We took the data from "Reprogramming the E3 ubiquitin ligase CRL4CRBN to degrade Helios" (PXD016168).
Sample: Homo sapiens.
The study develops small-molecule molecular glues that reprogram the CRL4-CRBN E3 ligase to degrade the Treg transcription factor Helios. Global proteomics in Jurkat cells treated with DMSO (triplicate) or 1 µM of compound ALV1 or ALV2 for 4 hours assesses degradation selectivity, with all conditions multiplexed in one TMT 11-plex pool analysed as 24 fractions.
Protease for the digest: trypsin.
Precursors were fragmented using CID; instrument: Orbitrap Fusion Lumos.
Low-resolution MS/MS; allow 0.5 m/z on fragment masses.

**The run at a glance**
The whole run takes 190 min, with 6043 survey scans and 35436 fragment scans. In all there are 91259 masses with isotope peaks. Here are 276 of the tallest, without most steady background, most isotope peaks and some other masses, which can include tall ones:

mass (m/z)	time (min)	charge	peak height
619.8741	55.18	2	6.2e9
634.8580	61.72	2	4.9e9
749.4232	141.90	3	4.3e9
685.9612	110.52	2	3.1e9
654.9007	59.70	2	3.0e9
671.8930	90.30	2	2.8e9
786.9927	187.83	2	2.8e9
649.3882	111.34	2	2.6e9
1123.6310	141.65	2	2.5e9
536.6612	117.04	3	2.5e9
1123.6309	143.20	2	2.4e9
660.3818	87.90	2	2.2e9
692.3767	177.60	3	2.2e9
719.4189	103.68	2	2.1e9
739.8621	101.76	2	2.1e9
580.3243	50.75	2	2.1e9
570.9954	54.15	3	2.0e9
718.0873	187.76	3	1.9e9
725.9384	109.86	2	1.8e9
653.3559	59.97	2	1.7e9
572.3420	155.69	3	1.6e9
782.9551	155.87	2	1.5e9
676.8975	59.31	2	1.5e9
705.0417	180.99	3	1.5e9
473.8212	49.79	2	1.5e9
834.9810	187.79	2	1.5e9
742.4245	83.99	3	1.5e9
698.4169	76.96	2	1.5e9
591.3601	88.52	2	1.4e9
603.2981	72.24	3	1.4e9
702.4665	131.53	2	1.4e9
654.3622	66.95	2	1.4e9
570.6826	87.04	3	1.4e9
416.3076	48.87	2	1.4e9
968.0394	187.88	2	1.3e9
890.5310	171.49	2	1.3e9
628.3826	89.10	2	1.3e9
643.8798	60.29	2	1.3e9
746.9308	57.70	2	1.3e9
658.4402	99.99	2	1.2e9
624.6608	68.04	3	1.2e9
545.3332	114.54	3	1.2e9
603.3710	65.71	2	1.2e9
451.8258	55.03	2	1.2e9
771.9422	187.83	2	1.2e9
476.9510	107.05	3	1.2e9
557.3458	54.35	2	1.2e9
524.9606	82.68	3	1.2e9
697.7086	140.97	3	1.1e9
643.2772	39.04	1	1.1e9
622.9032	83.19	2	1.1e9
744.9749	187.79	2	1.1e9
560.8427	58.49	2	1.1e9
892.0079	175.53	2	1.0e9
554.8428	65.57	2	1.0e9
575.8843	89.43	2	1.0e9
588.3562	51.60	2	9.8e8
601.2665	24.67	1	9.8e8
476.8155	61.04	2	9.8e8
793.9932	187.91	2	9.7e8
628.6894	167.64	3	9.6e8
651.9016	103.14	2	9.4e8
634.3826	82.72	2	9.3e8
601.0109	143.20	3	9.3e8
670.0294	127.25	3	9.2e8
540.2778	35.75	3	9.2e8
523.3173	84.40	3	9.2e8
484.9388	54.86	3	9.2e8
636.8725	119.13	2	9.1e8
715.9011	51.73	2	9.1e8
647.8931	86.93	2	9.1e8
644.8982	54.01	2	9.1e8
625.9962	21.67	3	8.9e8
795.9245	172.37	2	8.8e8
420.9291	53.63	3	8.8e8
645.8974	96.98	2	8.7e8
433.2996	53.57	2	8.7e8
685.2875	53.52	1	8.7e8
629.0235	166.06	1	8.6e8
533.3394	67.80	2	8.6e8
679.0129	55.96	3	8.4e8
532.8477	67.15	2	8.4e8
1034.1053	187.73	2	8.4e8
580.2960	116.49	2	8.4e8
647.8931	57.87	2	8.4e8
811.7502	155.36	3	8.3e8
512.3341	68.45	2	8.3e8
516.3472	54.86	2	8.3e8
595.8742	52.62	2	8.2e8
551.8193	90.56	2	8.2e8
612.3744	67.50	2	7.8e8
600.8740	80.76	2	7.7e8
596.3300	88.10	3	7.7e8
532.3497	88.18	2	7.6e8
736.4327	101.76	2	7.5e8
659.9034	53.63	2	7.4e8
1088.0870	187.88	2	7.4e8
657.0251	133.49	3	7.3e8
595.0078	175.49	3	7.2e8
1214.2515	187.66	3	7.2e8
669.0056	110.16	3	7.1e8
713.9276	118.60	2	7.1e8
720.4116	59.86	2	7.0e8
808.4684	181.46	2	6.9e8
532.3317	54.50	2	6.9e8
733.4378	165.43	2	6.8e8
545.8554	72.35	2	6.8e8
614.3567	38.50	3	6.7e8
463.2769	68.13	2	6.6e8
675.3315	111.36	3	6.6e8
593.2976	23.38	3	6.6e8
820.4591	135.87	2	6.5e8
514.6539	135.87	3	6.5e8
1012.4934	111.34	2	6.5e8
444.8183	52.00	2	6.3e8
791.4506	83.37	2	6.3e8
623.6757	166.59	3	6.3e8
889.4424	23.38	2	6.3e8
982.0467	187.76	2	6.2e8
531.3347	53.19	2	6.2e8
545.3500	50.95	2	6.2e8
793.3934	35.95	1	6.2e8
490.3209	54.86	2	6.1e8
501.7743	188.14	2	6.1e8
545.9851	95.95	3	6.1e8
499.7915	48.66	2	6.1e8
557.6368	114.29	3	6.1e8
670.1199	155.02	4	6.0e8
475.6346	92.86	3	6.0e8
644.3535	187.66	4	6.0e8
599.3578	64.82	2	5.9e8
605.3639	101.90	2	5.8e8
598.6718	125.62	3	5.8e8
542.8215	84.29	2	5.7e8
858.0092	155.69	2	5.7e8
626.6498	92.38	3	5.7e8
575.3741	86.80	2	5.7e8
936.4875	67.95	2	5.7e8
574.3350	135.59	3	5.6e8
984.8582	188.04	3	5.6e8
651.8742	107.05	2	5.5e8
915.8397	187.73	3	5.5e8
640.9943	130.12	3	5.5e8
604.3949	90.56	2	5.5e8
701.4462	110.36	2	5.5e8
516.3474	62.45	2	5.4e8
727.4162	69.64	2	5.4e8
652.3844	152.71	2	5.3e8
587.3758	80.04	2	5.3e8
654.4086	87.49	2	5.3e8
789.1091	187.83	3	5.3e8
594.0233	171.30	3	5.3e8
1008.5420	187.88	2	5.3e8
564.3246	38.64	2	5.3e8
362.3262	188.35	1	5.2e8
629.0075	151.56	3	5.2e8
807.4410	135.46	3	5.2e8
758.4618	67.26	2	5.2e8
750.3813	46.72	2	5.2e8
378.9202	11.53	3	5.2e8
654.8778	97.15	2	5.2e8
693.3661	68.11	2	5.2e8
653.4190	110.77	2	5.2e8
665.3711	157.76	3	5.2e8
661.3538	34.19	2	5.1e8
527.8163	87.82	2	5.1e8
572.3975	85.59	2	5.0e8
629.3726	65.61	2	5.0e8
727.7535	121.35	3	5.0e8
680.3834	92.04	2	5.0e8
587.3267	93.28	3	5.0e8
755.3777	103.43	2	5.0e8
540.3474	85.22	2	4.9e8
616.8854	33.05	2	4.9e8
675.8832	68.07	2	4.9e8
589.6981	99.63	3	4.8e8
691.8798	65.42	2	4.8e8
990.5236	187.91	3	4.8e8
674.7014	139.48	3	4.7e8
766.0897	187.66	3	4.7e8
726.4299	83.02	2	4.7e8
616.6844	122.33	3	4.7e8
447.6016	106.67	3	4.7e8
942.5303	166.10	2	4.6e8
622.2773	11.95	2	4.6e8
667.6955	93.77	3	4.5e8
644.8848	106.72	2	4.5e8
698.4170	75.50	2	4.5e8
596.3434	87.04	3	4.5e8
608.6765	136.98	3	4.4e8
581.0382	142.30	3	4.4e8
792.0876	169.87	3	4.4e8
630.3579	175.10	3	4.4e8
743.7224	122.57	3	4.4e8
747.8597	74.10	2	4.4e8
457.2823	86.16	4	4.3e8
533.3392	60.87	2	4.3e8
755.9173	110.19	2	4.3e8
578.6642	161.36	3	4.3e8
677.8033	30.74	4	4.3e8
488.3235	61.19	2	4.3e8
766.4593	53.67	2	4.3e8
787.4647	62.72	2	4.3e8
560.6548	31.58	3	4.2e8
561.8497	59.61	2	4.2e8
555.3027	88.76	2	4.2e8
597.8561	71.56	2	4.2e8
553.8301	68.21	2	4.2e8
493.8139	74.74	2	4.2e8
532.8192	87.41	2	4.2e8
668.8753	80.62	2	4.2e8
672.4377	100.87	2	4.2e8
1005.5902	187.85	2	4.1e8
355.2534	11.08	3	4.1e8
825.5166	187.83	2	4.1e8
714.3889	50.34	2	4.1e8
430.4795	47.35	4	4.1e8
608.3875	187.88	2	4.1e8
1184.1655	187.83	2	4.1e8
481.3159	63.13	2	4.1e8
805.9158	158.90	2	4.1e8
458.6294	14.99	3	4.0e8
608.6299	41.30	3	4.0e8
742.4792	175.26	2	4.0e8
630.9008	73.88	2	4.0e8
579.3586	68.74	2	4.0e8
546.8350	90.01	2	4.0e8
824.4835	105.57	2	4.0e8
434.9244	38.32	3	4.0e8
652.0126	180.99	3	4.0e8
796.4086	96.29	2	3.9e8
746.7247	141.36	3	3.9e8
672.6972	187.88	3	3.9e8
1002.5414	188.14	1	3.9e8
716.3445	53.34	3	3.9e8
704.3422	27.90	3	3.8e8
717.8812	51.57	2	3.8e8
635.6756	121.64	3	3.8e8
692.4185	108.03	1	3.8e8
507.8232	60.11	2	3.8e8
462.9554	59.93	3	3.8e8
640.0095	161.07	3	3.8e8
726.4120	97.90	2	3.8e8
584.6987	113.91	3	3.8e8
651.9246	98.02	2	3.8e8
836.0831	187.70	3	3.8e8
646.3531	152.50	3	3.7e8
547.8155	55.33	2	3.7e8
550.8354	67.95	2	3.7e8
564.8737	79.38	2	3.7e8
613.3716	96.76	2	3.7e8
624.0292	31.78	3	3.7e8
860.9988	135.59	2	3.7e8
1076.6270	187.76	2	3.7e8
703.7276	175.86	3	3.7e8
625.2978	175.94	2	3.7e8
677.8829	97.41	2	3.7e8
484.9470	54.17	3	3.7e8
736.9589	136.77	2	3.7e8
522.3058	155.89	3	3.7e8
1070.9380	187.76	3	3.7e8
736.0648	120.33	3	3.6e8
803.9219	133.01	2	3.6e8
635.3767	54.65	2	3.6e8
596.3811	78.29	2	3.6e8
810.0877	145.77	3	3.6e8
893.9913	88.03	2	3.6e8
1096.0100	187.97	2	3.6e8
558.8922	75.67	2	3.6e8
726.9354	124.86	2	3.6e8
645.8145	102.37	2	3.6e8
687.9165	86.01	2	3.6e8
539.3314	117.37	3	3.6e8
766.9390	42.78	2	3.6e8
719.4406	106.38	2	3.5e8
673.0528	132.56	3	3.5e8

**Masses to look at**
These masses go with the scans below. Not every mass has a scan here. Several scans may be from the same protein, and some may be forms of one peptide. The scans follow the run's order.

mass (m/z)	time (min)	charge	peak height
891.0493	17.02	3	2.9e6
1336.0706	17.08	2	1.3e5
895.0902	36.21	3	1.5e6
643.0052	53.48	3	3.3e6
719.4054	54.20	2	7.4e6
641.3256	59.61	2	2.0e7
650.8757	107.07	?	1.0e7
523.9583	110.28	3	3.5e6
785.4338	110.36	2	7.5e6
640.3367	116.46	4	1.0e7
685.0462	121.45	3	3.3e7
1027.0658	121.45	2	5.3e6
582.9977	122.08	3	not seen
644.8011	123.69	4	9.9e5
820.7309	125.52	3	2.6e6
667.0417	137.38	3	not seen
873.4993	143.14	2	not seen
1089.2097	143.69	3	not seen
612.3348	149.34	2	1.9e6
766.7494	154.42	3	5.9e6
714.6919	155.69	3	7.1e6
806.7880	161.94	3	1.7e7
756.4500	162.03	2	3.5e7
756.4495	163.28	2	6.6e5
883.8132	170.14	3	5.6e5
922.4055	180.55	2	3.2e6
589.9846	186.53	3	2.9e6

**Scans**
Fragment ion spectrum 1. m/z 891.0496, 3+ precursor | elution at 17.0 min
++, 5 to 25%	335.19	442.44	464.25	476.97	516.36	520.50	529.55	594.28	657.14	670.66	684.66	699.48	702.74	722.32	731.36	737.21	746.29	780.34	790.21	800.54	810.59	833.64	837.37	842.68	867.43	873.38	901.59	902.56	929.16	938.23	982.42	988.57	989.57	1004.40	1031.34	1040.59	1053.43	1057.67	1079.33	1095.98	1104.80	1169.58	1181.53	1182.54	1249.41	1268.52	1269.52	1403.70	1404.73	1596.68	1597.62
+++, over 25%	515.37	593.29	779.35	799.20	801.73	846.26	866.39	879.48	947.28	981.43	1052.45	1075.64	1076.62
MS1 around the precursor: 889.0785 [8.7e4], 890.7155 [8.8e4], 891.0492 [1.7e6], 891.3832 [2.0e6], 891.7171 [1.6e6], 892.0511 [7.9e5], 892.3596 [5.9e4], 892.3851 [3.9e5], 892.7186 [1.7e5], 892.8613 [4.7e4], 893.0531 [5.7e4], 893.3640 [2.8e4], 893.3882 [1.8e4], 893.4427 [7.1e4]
Best candidate: [+229.1629]-SPTPSTTSSPC[+57.0215]ASEADSGEEEC[+57.0215]R
Probability: 99%
From: Protein phosphatase Slingshot homolog 2 (SSH2, Q76I76)
Peak labels: 335.19 (y2), 464.25 (y3), 515.37 (b3), 516.36 (b3 M+1), 593.29 (y4), 594.28 (y4 M+1), 670.66 (y12++), 699.48 (b5), 702.74 (b12++), 722.32 (y5), 746.29 (b13++), 779.35 (y6), 780.34 (y6 M+1), 799.20 (y14++), 800.54 (b6), 810.59 (b14++), 842.68 (y15++), 846.26 (b15++), 866.39 (y7), 867.43 (y7 M+1), 901.59 (b7), 902.56 (b7 M+1), 947.28 (b17++), 981.43 (y8), 982.42 (y8 M+1), 988.57 (b8), 989.57 (b8 M+1), 1052.45 (y9), 1053.43 (y9 M+1), 1057.67 (b9-H2O), 1075.64 (b9), 1076.62 (b9 M+1), 1104.80 (b20++), 1181.53 (y10), 1249.41 (b22++), 1268.52 (y11), 1269.52 (y11 M+1), 1403.70 (b12), 1596.68 (y14)

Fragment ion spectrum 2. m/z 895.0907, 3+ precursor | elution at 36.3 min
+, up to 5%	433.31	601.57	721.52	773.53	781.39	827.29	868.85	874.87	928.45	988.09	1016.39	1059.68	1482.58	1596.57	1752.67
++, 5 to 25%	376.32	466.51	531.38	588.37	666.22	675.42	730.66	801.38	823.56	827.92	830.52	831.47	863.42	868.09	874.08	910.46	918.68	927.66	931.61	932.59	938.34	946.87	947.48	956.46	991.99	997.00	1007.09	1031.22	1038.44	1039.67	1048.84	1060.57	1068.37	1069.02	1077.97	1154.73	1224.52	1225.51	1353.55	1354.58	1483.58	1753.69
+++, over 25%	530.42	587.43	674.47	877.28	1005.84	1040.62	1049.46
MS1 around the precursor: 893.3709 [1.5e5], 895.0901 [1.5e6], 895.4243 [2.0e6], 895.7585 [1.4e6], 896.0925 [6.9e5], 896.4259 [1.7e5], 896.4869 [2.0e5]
Best candidate: TYASTEQEQDAEENGVTGVSGPGK[+229.1629]
Probability: 99%
From: Multidrug resistance-associated protein 1 (ABCC1, P33527)
Peak labels: 376.32 (y1), 433.31 (y2), 466.51 (y8++), 530.42 (y3), 531.38 (y3 M+1), 587.43 (y4), 588.37 (y4 M+1), 601.57 (y11++), 674.47 (y5), 675.42 (y5 M+1), 721.52 (y13-H2O++), 730.66 (y13++), 773.53 (y6), 781.39 (b7), 823.56 (y15++), 827.29 (b15++), 830.52 (y7), 868.09 (b16-H2O++), 877.28 (b16++), 910.46 (b8), 927.66 (b17++), 931.61 (y8), 932.59 (y8 M+1), 946.87 (b18-H2O++), 1005.84 (b19++), 1038.44 (b9), 1048.84 (b20++), 1154.73 (b23++), 1224.52 (b11), 1353.55 (b12), 1482.58 (b13), 1596.57 (b14), 1752.67 (b16)

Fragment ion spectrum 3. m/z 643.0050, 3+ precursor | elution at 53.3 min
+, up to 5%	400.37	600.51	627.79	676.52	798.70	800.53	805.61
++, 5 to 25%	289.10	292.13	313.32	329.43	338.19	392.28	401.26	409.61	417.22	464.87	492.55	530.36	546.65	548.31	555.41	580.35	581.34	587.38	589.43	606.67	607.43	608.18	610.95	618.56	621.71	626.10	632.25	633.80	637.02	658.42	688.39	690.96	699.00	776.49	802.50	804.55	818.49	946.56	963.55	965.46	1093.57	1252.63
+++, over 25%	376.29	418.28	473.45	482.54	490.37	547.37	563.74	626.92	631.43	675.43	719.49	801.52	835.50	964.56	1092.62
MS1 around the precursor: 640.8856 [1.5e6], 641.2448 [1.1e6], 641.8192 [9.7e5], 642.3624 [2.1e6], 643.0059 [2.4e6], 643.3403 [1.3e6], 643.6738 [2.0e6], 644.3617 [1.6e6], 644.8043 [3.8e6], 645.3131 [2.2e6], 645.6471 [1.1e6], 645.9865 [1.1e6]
Best candidate: [+229.1629]-EVETLYQC[+57.0215]QGNK[+229.1629]
Probability: 99%
From: MAP kinase-interacting serine/threonine-protein kinase 1 (MKNK1, Q9BUB5)
Peak labels: 338.19 (y4++), 376.29 (y1), 401.26 (b5++), 418.28 (y5++), 482.54 (y6++), 490.37 (y2), 530.36 (y3-NH3), 547.37 (y3), 548.31 (y3 M+1), 563.74 (y7++), 587.38 (b3), 626.92 (b8++), 637.02 (p-H2O+++), 658.42 (y4-NH3), 675.43 (y4), 676.52 (y4 M+1), 688.39 (b4), 690.96 (b9++), 719.49 (b10++), 801.52 (b5), 802.50 (b5 M+1), 818.49 (y5-NH3), 835.50 (y5), 963.55 (y6), 964.56 (b6), 965.46 (b6 M+1), 1092.62 (b7), 1093.57 (b7 M+1), 1252.63 (b8)

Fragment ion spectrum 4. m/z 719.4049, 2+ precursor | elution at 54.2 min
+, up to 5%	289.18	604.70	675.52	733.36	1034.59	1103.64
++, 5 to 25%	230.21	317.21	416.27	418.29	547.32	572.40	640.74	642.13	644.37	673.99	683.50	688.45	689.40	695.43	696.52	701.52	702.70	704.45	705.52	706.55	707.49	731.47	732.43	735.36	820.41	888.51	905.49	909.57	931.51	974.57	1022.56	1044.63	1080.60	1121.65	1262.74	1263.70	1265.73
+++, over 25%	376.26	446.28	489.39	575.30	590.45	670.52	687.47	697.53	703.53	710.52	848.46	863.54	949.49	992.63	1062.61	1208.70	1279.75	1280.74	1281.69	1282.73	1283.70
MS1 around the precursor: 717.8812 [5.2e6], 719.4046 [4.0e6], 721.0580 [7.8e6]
Best candidate: [+229.1629]-SEEC[+57.0215]LTLK[+229.1629]
Probability: 99%
From: Protein mono-ADP-ribosyltransferase PARP8 (PARP8, Q8N3A8)
Peak labels: 289.18 (a1), 317.21 (b1), 376.26 (y1), 418.29 (a2), 446.28 (b2), 489.39 (y2), 547.32 (a3), 572.40 (y3-H2O), 575.30 (b3), 590.45 (y3), 703.53 (y4), 704.45 (y4 M+1), 710.52 (p-H2O++), 735.36 (b4), 820.41 (a5), 848.46 (b5), 863.54 (y5), 931.51 (b6-H2O), 949.49 (b6), 974.57 (y6-H2O), 992.63 (y6), 1034.59 (a7), 1044.63 (b7-H2O), 1062.61 (b7), 1103.64 (y7-H2O), 1121.65 (y7)

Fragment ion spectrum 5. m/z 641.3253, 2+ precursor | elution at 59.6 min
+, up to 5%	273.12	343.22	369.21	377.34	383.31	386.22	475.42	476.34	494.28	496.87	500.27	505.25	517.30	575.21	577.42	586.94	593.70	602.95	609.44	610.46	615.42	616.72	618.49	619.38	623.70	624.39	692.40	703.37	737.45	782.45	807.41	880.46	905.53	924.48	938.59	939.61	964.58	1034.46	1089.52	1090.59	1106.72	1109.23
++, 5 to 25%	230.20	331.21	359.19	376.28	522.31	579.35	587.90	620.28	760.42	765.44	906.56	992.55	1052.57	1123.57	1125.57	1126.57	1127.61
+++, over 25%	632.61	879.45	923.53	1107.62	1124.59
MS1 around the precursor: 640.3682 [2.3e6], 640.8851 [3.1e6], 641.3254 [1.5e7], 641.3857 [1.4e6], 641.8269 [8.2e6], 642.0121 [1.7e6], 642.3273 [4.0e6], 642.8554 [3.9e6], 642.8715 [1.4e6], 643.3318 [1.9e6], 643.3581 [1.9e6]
Best candidate: [+229.1629]-EYGWNLDR
Probability: 99%
From: Protein phosphatase Slingshot homolog 2 (SSH2, Q76I76)
Peak labels: 273.12 (y2-NH3), 331.21 (a1), 359.19 (b1), 386.22 (y3-NH3), 494.28 (a2), 500.27 (y4-NH3), 517.30 (y4), 522.31 (b2), 579.35 (b3), 632.61 (p-H2O++), 703.37 (y5), 737.45 (a4), 760.42 (y6), 765.44 (b4), 879.45 (b5), 880.46 (b5 M+1), 905.53 (y7-H2O), 923.53 (y7), 924.48 (y7 M+1), 992.55 (b6), 1089.52 (b7-H2O), 1090.59 (b7-NH3), 1107.62 (b7)

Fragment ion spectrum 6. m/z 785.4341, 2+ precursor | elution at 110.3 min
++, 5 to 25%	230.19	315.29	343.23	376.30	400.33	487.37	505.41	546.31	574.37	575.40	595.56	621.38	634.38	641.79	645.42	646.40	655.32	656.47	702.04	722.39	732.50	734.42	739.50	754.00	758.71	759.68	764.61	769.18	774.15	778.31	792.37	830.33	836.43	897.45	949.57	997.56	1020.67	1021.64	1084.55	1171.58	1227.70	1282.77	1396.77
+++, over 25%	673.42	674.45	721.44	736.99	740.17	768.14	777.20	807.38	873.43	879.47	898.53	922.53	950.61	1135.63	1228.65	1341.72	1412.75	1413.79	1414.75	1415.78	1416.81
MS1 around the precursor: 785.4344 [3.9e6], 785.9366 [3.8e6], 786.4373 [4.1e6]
Best candidate: [+229.1629]-LGSSVIYANFNR
Probability: 90%
Alternative assignments: [+229.1629]-LGSSVYIANFNR (confidence 5%)
The order of two neighbouring residues is in doubt.
From: DNA polymerase epsilon catalytic subunit A (POLE, Q07864)
Peak labels, assuming the first: 315.29 (a1), 343.23 (b1), 400.33 (b2), 487.37 (b3), 546.31 (a4), 574.37 (b4), 621.38 (y5), 645.42 (a5), 655.32 (b5-H2O), 673.42 (b5), 897.45 (y7), 949.57 (b7), 1020.67 (b8), 1227.70 (y11)

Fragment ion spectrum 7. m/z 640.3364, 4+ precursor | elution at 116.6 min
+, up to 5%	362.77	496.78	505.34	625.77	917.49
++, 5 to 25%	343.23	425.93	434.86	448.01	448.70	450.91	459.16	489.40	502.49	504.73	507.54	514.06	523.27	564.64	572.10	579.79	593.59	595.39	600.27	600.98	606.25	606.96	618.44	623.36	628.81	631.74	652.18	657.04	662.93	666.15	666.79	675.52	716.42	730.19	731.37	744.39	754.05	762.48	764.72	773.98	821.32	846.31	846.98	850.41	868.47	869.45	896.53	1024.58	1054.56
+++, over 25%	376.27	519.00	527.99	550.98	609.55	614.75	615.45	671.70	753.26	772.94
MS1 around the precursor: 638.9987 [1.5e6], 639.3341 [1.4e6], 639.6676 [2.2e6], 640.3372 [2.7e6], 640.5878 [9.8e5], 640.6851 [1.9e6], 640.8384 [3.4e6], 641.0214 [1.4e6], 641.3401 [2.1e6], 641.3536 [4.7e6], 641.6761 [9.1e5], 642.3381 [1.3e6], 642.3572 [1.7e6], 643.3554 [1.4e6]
Best candidate: [+229.1629]-HVEEGSWYIQSLC[+57.0215]NHLK[+229.1629]
Probability: 99%
From: Isoform B of Caspase-10 (CASP10, Q92851-2) (or a close relative)
Peak labels: 362.77 (b4++), 376.27 (y1), 434.86 (b6++), 450.91 (y5++), 489.40 (y2), 502.49 (y10+++), 507.54 (y6++), 527.99 (b7++), 550.98 (y7++), 564.64 (y11+++), 595.39 (b3), 600.27 (b8-H2O++), 609.55 (b8++), 614.75 (y8++), 666.15 (b9++), 671.70 (y9++), 730.19 (b10++), 753.26 (y10++), 846.31 (y11++), 850.41 (b6-H2O), 868.47 (b6), 869.45 (b6 M+1), 1054.56 (b7)

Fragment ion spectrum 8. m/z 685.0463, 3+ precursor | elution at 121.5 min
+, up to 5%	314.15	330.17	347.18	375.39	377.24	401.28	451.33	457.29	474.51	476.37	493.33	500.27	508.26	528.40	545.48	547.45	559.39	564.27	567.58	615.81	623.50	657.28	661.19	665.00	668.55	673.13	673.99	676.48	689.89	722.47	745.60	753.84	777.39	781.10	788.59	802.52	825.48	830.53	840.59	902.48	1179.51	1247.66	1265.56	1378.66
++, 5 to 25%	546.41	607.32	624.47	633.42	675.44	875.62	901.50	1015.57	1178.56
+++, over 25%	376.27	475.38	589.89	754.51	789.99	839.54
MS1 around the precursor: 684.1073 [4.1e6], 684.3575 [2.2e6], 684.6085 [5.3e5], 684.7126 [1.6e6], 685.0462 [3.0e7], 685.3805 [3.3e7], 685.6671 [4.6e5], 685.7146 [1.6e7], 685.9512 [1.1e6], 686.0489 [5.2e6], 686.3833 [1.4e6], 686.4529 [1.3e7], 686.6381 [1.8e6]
Best candidate: [+229.1629]-SEIQDVNYSLEAVK[+229.1629]
Probability: 99%
From: E3 ubiquitin-protein ligase TRIM4 (TRIM4, Q9C037)
Peak labels: 376.27 (y1), 377.24 (y1 M+1), 451.33 (b6++), 475.38 (y2), 476.37 (y2 M+1), 508.26 (b7++), 546.41 (y3), 547.45 (y3 M+1), 559.39 (b3), 589.89 (b8++), 624.47 (b9-H2O++), 633.42 (b9++), 675.44 (y4), 676.48 (y4 M+1), 689.89 (b10++), 745.60 (b11-H2O++), 754.51 (b11++), 781.10 (b12-H2O++), 788.59 (y5), 789.99 (b12++), 802.52 (b5), 839.54 (b13++), 875.62 (y6), 901.50 (b6), 902.48 (b6 M+1), 1015.57 (b7), 1178.56 (b8), 1179.51 (b8 M+1), 1247.66 (b9-H2O), 1265.56 (b9)

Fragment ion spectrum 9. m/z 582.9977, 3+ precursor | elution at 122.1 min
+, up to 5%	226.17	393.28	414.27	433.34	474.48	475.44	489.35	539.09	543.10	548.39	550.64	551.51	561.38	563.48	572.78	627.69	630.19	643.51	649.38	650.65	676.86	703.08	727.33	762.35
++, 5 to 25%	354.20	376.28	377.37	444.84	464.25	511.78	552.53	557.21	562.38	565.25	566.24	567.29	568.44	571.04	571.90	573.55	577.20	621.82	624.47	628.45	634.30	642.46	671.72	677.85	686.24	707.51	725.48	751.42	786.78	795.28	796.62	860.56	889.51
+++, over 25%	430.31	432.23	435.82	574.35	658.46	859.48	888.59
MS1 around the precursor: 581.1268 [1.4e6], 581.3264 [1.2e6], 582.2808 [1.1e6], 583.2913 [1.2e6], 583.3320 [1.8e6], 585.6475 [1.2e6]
Best candidate: [+229.1629]-LAPITYPQGLAM[+15.9949]AR
Probability: 99%
From: Ras-related C3 botulinum toxin substrate 3 (RAC3, P60763)
Peak labels: 376.28 (y3-NH3), 393.28 (y3), 414.27 (b2), 430.31 (y8++), 464.25 (y4), 511.78 (y9++), 562.38 (y10++), 624.47 (b4), 634.30 (y6), 642.46 (b10++), 658.46 (y12-H2O++), 677.85 (b11++), 703.08 (y13++), 707.51 (b5-H2O), 725.48 (b5), 751.42 (b12++), 762.35 (y7), 859.48 (y8), 888.59 (b6), 889.51 (b6 M+1)

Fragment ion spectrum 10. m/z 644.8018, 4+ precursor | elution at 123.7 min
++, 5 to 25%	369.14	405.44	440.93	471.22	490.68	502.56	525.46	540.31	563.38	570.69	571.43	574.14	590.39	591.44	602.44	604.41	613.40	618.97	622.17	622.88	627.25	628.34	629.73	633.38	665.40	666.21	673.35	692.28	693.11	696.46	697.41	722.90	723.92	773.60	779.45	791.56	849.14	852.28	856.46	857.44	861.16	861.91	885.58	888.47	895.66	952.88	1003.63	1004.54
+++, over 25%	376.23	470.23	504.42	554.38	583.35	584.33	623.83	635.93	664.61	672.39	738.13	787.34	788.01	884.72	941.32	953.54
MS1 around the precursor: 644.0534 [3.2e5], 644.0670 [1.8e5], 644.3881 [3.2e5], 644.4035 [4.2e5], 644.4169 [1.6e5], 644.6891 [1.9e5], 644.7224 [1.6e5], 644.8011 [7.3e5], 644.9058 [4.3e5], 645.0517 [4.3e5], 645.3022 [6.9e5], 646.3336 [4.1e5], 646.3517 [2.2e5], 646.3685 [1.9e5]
Best candidate: [+229.1629]-C[+57.0215]NPAHADGDC[+57.0215]FVFC[+57.0215]ILTHGR
Probability: 99%
From: Isoform B of Caspase-10 (CASP10, Q92851-2) (or a close relative)
Peak labels: 369.14 (y3), 405.44 (b5++), 440.93 (b6++), 470.23 (y4), 504.42 (b2), 583.35 (y5), 635.93 (y16+++), 664.61 (b10++), 672.39 (b4), 673.35 (b4 M+1), 696.46 (y6), 697.41 (y6 M+1), 738.13 (b11++), 787.34 (b12++), 791.56 (y13++), 849.14 (y14++), 856.46 (y7), 857.44 (y7 M+1), 861.16 (b13++), 884.72 (y15++), 952.88 (y16++), 1003.63 (y8), 1004.54 (y8 M+1)

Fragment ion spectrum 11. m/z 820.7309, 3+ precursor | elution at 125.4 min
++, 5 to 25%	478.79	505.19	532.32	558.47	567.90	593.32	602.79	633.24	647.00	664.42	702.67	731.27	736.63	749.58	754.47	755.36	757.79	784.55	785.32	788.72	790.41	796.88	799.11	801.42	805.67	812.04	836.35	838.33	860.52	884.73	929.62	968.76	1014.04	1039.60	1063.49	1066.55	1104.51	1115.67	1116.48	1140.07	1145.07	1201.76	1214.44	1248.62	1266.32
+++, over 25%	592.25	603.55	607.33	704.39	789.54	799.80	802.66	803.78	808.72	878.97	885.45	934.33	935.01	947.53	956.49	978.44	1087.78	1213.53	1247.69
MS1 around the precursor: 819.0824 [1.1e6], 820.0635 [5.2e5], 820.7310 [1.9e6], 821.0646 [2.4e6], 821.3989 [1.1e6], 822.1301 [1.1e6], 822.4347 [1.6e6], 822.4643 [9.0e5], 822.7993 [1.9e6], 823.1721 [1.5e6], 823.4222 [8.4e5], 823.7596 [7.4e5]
Best candidate: [+229.1629]-VVVFDASWNPC[+57.0215]HDAQAVC[+57.0215]R
Probability: 99%
From: Helicase ARIP4 (RAD54L2, Q9Y4B4)
Peak labels: 478.79 (y8++), 505.19 (y4), 607.33 (y10++), 633.24 (y5), 664.42 (y11++), 704.39 (y6), 789.54 (b5), 790.41 (b5 M+1), 836.35 (y14++), 860.52 (b6), 878.97 (b13++), 947.53 (b7), 956.49 (y8), 978.44 (b15++), 1014.04 (b16++), 1063.49 (b17++), 1066.55 (y18++), 1116.48 (y9), 1213.53 (y10), 1214.44 (y10 M+1), 1247.69 (b9), 1248.62 (b9 M+1)

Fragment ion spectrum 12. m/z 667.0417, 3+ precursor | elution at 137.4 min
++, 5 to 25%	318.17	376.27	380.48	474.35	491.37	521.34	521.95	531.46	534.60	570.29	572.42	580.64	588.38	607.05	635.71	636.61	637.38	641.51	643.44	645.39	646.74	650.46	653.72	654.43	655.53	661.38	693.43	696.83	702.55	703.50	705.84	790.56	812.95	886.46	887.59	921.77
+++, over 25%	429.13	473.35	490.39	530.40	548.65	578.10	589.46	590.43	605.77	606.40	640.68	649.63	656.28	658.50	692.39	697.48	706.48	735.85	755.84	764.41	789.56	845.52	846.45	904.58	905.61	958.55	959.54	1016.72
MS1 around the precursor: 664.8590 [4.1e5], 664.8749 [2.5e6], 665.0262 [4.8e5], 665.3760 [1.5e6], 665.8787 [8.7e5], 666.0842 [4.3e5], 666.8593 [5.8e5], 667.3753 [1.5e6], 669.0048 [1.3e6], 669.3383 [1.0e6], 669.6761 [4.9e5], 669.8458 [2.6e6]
Best candidate: [+229.1629]-NLMQEIHDSIVNK[+229.1629]
Probability: 99%
From: Guanine nucleotide exchange factor VAV3 (VAV3, Q9UKW4)
Peak labels: 376.27 (y1), 490.39 (y2), 491.37 (y2 M+1), 521.34 (y7++), 548.65 (b7++), 572.42 (y3-NH3), 578.10 (y8++), 588.38 (b3), 589.46 (y3), 590.43 (y3 M+1), 605.77 (b8++), 649.63 (b9++), 661.38 (p-H2O+++), 702.55 (y4), 705.84 (b10++), 706.48 (y10++), 755.84 (b11++), 789.56 (y5), 845.52 (b5), 887.59 (y6-NH3), 904.58 (y6), 958.55 (b6)

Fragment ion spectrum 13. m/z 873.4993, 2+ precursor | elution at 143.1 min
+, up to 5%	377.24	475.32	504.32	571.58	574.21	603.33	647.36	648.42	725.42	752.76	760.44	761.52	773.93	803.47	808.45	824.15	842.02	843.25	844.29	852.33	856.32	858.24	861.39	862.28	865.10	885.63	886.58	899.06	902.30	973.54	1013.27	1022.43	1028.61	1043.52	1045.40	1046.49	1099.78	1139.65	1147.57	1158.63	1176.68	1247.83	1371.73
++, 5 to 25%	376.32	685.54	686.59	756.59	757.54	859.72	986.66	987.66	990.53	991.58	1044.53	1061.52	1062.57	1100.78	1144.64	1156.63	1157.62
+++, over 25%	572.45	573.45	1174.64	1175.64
Best candidate: IEQEFLTEALPVK[+229.1629]
Probability: 99%
From: Ribonucleoside-diphosphate reductase subunit M2 (RRM2, P31350)
Peak labels: 376.32 (y1), 377.24 (y1 M+1), 572.45 (y3), 573.45 (y3 M+1), 647.36 (b5), 648.42 (b5 M+1), 685.54 (y4), 756.59 (y5), 760.44 (b6), 885.63 (y6), 973.54 (b8-NH3), 986.66 (y7), 990.53 (b8), 1043.52 (b9-H2O), 1044.53 (b9-NH3), 1045.40 (b9-NH3 M+1), 1061.52 (b9), 1099.78 (y8), 1156.63 (b10-H2O), 1157.62 (b10-NH3), 1158.63 (b10-NH3 M+1), 1174.64 (b10)

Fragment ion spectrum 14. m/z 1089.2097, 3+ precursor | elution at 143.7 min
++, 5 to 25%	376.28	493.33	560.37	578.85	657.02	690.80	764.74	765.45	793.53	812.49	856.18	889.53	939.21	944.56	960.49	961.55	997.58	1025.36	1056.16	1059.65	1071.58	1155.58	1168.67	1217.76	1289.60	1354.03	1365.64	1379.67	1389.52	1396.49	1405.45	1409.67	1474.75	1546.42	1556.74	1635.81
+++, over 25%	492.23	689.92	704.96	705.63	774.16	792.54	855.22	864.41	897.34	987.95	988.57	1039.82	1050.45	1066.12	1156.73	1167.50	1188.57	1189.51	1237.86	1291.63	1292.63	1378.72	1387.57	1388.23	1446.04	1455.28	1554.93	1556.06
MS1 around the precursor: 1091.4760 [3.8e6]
Best candidate: [+229.1629]-QVTMAEASEDSPRPSAPDMEDFGLVK[+229.1629]
Probability: 90%
From: DNA polymerase epsilon catalytic subunit A (POLE, Q07864)
Peak labels: 376.28 (y1), 792.54 (y5), 793.53 (y5 M+1), 889.53 (b6), 960.49 (b7), 987.95 (y16++), 1050.45 (b18++), 1167.50 (y8), 1168.67 (y8 M+1), 1237.86 (b21++), 1289.60 (y22++), 1291.63 (b10), 1292.63 (b10 M+1), 1378.72 (b11), 1396.49 (b24++ or y24-H2O++), 1405.45 (y24++), 1446.04 (b25++)

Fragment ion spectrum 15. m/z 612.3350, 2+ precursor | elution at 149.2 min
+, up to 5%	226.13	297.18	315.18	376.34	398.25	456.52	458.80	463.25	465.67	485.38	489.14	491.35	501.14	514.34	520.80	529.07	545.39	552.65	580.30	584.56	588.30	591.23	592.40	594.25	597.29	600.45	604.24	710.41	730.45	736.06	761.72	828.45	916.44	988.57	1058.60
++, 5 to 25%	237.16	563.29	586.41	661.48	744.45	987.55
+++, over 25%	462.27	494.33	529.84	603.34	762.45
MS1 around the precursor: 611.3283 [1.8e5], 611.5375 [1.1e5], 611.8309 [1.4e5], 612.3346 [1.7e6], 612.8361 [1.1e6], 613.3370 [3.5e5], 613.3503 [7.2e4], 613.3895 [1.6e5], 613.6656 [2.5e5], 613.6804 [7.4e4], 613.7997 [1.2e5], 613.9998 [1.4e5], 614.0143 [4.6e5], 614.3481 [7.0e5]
Best candidate: [+229.1629]-AGGVFTPGAAF
Probability: 99%
From: Saccharopine dehydrogenase-like oxidoreductase (SCCPDH, Q8NBX0)
Peak labels: 237.16 (y2), 398.25 (b3-NH3), 462.27 (y5), 463.25 (y5 M+1), 514.34 (b4), 545.39 (y6-H2O), 563.29 (y6), 603.34 (p-H2O++), 661.48 (b5), 744.45 (b6-H2O), 762.45 (b6), 987.55 (b9), 988.57 (b9 M+1), 1058.60 (b10)

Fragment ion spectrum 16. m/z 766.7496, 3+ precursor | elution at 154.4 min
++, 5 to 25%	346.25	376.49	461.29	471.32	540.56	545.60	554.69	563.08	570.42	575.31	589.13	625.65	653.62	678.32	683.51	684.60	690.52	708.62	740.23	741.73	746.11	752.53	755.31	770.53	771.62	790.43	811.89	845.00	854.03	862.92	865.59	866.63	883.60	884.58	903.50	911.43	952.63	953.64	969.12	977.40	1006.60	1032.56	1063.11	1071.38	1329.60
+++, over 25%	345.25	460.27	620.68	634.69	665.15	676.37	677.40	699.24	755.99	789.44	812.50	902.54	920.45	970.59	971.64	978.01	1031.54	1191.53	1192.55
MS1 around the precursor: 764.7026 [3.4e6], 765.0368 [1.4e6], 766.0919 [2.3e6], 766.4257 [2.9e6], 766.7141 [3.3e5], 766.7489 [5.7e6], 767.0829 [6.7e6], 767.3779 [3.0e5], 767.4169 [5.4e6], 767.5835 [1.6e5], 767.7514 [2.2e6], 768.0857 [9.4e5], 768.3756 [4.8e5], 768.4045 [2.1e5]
Best candidate: [+229.1629]-LQVLSLSHC[+57.0215]ELITDDGIR
Probability: 99%
From: F-box/LRR-repeat protein 20 (FBXL20, Q96IG2)
Peak labels: 345.25 (y3), 460.27 (y4), 461.29 (y4 M+1), 471.32 (b2), 554.69 (b8++), 570.42 (b3), 575.31 (y5), 634.69 (b9++), 665.15 (y11++), 676.37 (y6), 683.51 (b4), 699.24 (b10++), 708.62 (y12++), 752.53 (b5-H2O), 755.31 (b11++), 770.53 (b5), 771.62 (b5 M+1), 789.44 (y7), 790.43 (y7 M+1), 811.89 (b12++), 883.60 (b6), 884.58 (b6 M+1), 902.54 (y8), 903.50 (y8 M+1), 920.45 (b14++), 952.63 (b7-H2O), 970.59 (b7), 978.01 (b15++), 1031.54 (y9), 1032.56 (y9 M+1), 1191.53 (y10)

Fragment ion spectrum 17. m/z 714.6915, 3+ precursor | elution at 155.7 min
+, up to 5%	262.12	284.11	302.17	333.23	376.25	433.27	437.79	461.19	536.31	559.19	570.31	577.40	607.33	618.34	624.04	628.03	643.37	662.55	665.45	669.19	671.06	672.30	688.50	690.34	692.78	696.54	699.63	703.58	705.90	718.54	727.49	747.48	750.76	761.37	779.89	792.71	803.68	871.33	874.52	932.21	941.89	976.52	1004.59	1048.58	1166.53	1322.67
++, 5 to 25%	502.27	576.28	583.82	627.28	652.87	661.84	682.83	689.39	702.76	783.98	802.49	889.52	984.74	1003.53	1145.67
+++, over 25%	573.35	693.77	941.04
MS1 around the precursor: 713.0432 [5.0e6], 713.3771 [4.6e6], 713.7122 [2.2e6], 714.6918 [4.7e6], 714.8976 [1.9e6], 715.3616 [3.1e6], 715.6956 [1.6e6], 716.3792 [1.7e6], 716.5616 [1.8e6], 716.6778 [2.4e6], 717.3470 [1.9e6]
Best candidate: [+229.1629]-LC[+57.0215]EELEYSSLLDQASR
Probability: 99%
From: Oxysterol-binding protein-related protein 7 (OSBPL7, Q9BZF2)
Peak labels: 262.12 (y2), 333.23 (y3), 461.19 (y4), 576.28 (y5), 577.40 (y5 M+1), 583.82 (b7++), 618.34 (b8-H2O++), 627.28 (b8++), 661.84 (b9-H2O++), 689.39 (y6), 690.34 (y6 M+1), 718.54 (b10-H2O++), 727.49 (b10++), 761.37 (b4), 783.98 (b11++), 802.49 (y7), 803.68 (y7 M+1), 874.52 (b5), 889.52 (y8), 941.04 (b14++), 976.52 (y9), 984.74 (b15++), 1003.53 (b6), 1004.59 (b6 M+1), 1166.53 (b7), 1322.67 (b9-H2O)

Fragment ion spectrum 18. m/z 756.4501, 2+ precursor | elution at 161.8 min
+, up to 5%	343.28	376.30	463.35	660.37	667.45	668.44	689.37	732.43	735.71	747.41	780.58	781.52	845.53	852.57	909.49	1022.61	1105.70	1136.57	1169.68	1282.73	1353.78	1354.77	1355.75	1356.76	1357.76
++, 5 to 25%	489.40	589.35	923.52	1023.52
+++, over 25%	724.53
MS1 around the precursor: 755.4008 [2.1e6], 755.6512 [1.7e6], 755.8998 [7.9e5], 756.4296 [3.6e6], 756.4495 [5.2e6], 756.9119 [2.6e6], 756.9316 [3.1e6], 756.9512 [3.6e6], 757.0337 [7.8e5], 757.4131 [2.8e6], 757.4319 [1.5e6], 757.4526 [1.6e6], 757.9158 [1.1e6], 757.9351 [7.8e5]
Best candidate: [+229.1629]-LM[+15.9949]LELGFSK[+229.1629]
Probability: 90%
From: Ribonucleoside-diphosphate reductase subunit M2 (RRM2, P31350)
Peak labels: 343.28 (b1), 376.30 (y1), 463.35 (y2), 667.45 (y4), 668.44 (y4 M+1), 732.43 (b4), 747.41 (p-H2O++), 780.58 (y5), 781.52 (y5 M+1), 845.53 (b5)

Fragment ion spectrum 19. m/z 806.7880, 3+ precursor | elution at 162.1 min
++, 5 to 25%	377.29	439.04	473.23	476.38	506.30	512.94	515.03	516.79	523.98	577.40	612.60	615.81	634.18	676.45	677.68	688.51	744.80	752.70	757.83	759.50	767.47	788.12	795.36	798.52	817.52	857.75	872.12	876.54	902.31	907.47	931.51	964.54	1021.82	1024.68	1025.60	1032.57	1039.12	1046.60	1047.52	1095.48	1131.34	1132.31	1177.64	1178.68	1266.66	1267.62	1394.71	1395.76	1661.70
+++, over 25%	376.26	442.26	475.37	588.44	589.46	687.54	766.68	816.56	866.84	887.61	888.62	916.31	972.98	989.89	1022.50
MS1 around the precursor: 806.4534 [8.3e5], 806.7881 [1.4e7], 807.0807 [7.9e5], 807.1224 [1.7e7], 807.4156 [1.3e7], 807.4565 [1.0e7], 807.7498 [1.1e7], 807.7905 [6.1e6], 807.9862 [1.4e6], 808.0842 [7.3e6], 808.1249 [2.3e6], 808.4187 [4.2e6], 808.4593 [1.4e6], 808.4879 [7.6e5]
Best candidate: [+229.1629]-IYAVEASTMAQHAEVLVK[+229.1629]
Probability: 99%
From: Histone-arginine methyltransferase CARM1 (CARM1, Q86X55)
Peak labels: 376.26 (y1), 377.29 (y1 M+1), 475.37 (y2), 476.38 (y2 M+1), 506.30 (b2), 512.94 (y7++), 515.03 (y12+++), 577.40 (b3), 588.44 (y3), 612.60 (y9++), 634.18 (b10++), 676.45 (b4), 687.54 (y4), 688.51 (y4 M+1), 766.68 (b12++), 816.56 (y5), 817.52 (y5 M+1), 866.84 (b14++), 872.12 (y14++), 876.54 (b6), 887.61 (y6), 888.62 (y6 M+1), 916.31 (b15++), 972.98 (b16++), 1022.50 (b17++), 1024.68 (y7), 1046.60 (b8-H2O), 1177.64 (b9-H2O), 1178.68 (b9-H2O M+1), 1266.66 (b10), 1394.71 (b11)

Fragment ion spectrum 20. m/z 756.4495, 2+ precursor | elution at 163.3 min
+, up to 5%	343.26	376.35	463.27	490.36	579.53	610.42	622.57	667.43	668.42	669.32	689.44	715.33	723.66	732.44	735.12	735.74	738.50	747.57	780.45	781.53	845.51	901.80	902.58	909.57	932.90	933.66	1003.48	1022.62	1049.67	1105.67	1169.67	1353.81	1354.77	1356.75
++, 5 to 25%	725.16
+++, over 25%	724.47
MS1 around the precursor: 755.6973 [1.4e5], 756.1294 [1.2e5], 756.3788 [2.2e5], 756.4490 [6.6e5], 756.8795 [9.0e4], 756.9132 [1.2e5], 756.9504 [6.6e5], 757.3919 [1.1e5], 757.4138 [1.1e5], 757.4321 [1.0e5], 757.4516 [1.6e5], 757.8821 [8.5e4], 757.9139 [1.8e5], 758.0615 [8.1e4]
Same precursor as scan 18. Shared peaks include scan 18's b4, b5, y1, y4 and y5.
Best candidate: [+229.1629]-LM[+15.9949]LELGFSK[+229.1629]
Probability: 90%
From: Ribonucleoside-diphosphate reductase subunit M2 (RRM2, P31350)
Peak labels: 376.35 (y1), 610.42 (y3), 667.43 (y4), 668.42 (y4 M+1), 732.44 (b4), 747.57 (p-H2O++), 780.45 (y5), 781.53 (y5 M+1), 845.51 (b5), 1022.62 (y7)

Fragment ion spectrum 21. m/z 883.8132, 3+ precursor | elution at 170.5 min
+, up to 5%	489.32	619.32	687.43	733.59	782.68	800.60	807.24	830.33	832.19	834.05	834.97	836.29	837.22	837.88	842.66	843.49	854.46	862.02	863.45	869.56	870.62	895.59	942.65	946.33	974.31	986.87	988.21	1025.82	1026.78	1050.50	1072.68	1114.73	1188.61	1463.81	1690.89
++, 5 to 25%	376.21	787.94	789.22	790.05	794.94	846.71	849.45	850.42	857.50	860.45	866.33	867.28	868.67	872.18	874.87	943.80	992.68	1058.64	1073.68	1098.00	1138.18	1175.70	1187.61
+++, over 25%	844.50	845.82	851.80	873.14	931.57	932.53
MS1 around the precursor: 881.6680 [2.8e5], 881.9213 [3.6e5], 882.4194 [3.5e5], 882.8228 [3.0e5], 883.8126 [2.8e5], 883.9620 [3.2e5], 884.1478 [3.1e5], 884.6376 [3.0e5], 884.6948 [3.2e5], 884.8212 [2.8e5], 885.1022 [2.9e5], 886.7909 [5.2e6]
Best candidate: [+229.1629]-QNESVSRAMC[+57.0215]ALLNSGGGVIK[+229.1629]
Probability: 80%
From: Ribonuclease SLFN12 (SLFN12, Q8IYM2), if the peptide is right
Peak labels: 789.22 (b12++), 845.82 (b13++), 857.50 (b6-NH3), 931.57 (y16++), 942.65 (y8-H2O), 946.33 (b15++), 1463.81 (b11)

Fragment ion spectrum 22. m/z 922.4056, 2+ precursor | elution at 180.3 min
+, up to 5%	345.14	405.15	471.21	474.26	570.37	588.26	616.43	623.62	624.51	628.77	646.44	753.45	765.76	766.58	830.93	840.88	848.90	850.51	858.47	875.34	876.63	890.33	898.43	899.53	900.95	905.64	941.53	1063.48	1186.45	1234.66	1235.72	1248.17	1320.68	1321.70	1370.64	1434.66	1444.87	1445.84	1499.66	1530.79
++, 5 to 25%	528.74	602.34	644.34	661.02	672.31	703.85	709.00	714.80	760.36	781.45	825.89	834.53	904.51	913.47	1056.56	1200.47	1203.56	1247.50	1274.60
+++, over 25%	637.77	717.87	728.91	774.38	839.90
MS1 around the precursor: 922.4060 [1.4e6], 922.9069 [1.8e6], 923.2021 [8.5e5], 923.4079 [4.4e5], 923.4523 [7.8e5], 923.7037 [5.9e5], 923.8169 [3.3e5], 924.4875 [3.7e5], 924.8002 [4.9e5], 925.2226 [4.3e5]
Best candidate: [+229.1629]-DEGLHC[+57.0215]DFAC[+57.0215]LMF
Probability: 99%
From: Ribonucleoside-diphosphate reductase subunit M2 (RRM2, P31350) (or a close relative)
Peak labels: 345.14 (b1), 474.26 (b2), 570.37 (y4), 602.34 (b8++), 616.43 (a4), 637.77 (b9++), 644.34 (b4), 717.87 (b10++), 753.45 (a5), 774.38 (b11++), 781.45 (b5), 839.90 (b12++), 941.53 (b6), 1056.56 (b7), 1063.48 (y8), 1200.47 (y9), 1203.56 (b8), 1274.60 (b9), 1370.64 (y11), 1434.66 (b10), 1499.66 (y12)

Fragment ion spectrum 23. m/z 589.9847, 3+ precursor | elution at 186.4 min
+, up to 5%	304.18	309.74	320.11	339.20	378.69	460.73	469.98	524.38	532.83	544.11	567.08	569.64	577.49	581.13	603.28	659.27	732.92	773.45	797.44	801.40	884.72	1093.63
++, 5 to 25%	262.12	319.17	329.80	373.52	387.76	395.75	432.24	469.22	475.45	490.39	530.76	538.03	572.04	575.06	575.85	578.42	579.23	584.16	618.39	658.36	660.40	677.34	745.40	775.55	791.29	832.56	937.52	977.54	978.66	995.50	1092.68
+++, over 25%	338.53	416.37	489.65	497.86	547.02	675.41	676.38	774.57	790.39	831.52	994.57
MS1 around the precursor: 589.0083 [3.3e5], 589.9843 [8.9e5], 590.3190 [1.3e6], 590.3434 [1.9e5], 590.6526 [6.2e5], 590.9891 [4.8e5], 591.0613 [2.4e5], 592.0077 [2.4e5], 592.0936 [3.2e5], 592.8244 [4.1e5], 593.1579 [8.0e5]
Best candidate: [+229.1629]-FLQGVGFNPFQER
Probability: 99%
From: Helicase ARIP4 (RAD54L2, Q9Y4B4)
Peak labels: 304.18 (y2), 395.75 (y6++), 416.37 (b6++), 432.24 (y3), 469.22 (y7++), 489.65 (b7++), 490.39 (b2), 497.86 (y8++), 538.03 (b8-H2O++), 547.02 (b8++), 575.85 (y10++), 584.16 (p-H2O+++), 618.39 (b3), 658.36 (b4-NH3 or y5-H2O), 675.41 (b4), 676.38 (y5), 677.34 (y5 M+1), 732.92 (b11++), 774.57 (b5), 775.55 (b5 M+1), 790.39 (y6), 791.29 (y6 M+1), 797.44 (b12++), 831.52 (b6), 832.56 (b6 M+1), 937.52 (y7), 978.66 (b7), 994.57 (y8), 995.50 (y8 M+1), 1092.68 (b8)

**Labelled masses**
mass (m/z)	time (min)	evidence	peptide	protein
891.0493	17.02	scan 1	[+229.1629]-SPTPSTTSSPC[+57.0215]ASEADSGEEEC[+57.0215]R	SSH2
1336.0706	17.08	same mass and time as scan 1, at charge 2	[+229.1629]-SPTPSTTSSPC[+57.0215]ASEADSGEEEC[+57.0215]R	SSH2
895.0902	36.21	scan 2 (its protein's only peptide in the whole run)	TYASTEQEQDAEENGVTGVSGPGK[+229.1629]	ABCC1 (rests on one peptide)
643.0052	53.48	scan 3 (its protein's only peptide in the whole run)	[+229.1629]-EVETLYQC[+57.0215]QGNK[+229.1629]	MKNK1 (rests on one peptide)
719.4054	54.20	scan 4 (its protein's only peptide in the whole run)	[+229.1629]-SEEC[+57.0215]LTLK[+229.1629]	PARP8 (rests on one peptide)
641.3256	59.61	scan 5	[+229.1629]-EYGWNLDR	SSH2
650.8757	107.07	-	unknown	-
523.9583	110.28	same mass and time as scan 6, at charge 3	[+229.1629]-LGSSVIYANFNR	POLE
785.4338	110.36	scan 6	[+229.1629]-LGSSVIYANFNR	POLE
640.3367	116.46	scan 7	[+229.1629]-HVEEGSWYIQSLC[+57.0215]NHLK[+229.1629]	CASP10 (or a close relative)
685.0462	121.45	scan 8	[+229.1629]-SEIQDVNYSLEAVK[+229.1629]	TRIM4
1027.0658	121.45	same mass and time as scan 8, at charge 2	[+229.1629]-SEIQDVNYSLEAVK[+229.1629]	TRIM4
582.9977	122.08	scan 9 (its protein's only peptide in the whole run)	[+229.1629]-LAPITYPQGLAM[+15.9949]AR	RAC3 (rests on one peptide)
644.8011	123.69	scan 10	[+229.1629]-C[+57.0215]NPAHADGDC[+57.0215]FVFC[+57.0215]ILTHGR	CASP10 (or a close relative)
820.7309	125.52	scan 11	[+229.1629]-VVVFDASWNPC[+57.0215]HDAQAVC[+57.0215]R	RAD54L2
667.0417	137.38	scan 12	[+229.1629]-NLMQEIHDSIVNK[+229.1629]	VAV3
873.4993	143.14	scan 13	IEQEFLTEALPVK[+229.1629]	RRM2
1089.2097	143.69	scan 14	[+229.1629]-QVTMAEASEDSPRPSAPDMEDFGLVK[+229.1629]	POLE
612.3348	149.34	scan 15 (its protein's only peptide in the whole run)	[+229.1629]-AGGVFTPGAAF	SCCPDH (rests on one peptide)
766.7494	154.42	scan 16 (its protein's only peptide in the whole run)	[+229.1629]-LQVLSLSHC[+57.0215]ELITDDGIR	FBXL20 (rests on one peptide)
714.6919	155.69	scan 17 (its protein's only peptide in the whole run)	[+229.1629]-LC[+57.0215]EELEYSSLLDQASR	OSBPL7 (rests on one peptide)
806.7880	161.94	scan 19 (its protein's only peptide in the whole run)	[+229.1629]-IYAVEASTMAQHAEVLVK[+229.1629]	CARM1 (rests on one peptide)
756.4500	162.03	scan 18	[+229.1629]-LM[+15.9949]LELGFSK[+229.1629]	RRM2
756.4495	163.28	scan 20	[+229.1629]-LM[+15.9949]LELGFSK[+229.1629]	RRM2
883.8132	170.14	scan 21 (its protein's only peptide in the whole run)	[+229.1629]-QNESVSRAMC[+57.0215]ALLNSGGGVIK[+229.1629] (uncertain)	SLFN12, if the peptide is right (rests on one peptide)
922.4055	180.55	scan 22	[+229.1629]-DEGLHC[+57.0215]DFAC[+57.0215]LMF	RRM2 (or a close relative)
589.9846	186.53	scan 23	[+229.1629]-FLQGVGFNPFQER	RAD54L2

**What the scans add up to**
- Scans 1 and 5: 2 peptides of Protein phosphatase Slingshot homolog 2 (SSH2, Q76I76). These scans cover residues 9-31 and 410-417 of its 1423 residues.
- Scans 6 and 14: 2 peptides of DNA polymerase epsilon catalytic subunit A (POLE, Q07864). These scans cover residues 1194-1219 and 1859-1870 of its 2286 residues.
- Scans 7 and 10: 2 peptides of Isoform B of Caspase-10 (CASP10, Q92851-2). These scans cover residues 298-317 and 408-424 of its 479 residues. Each could also come from a close relative.
- Scans 11 and 23: 2 peptides of Helicase ARIP4 (RAD54L2, Q9Y4B4). These scans cover residues 683-695 and 831-849 of its 1467 residues.
- Scans 13, 18, 20 and 22: 3 peptides of Ribonucleoside-diphosphate reductase subunit M2 (RRM2, P31350). These scans cover residues 265-277, 299-311 and 331-339 of its 389 residues. 1 of the peptides could also come from a close relative.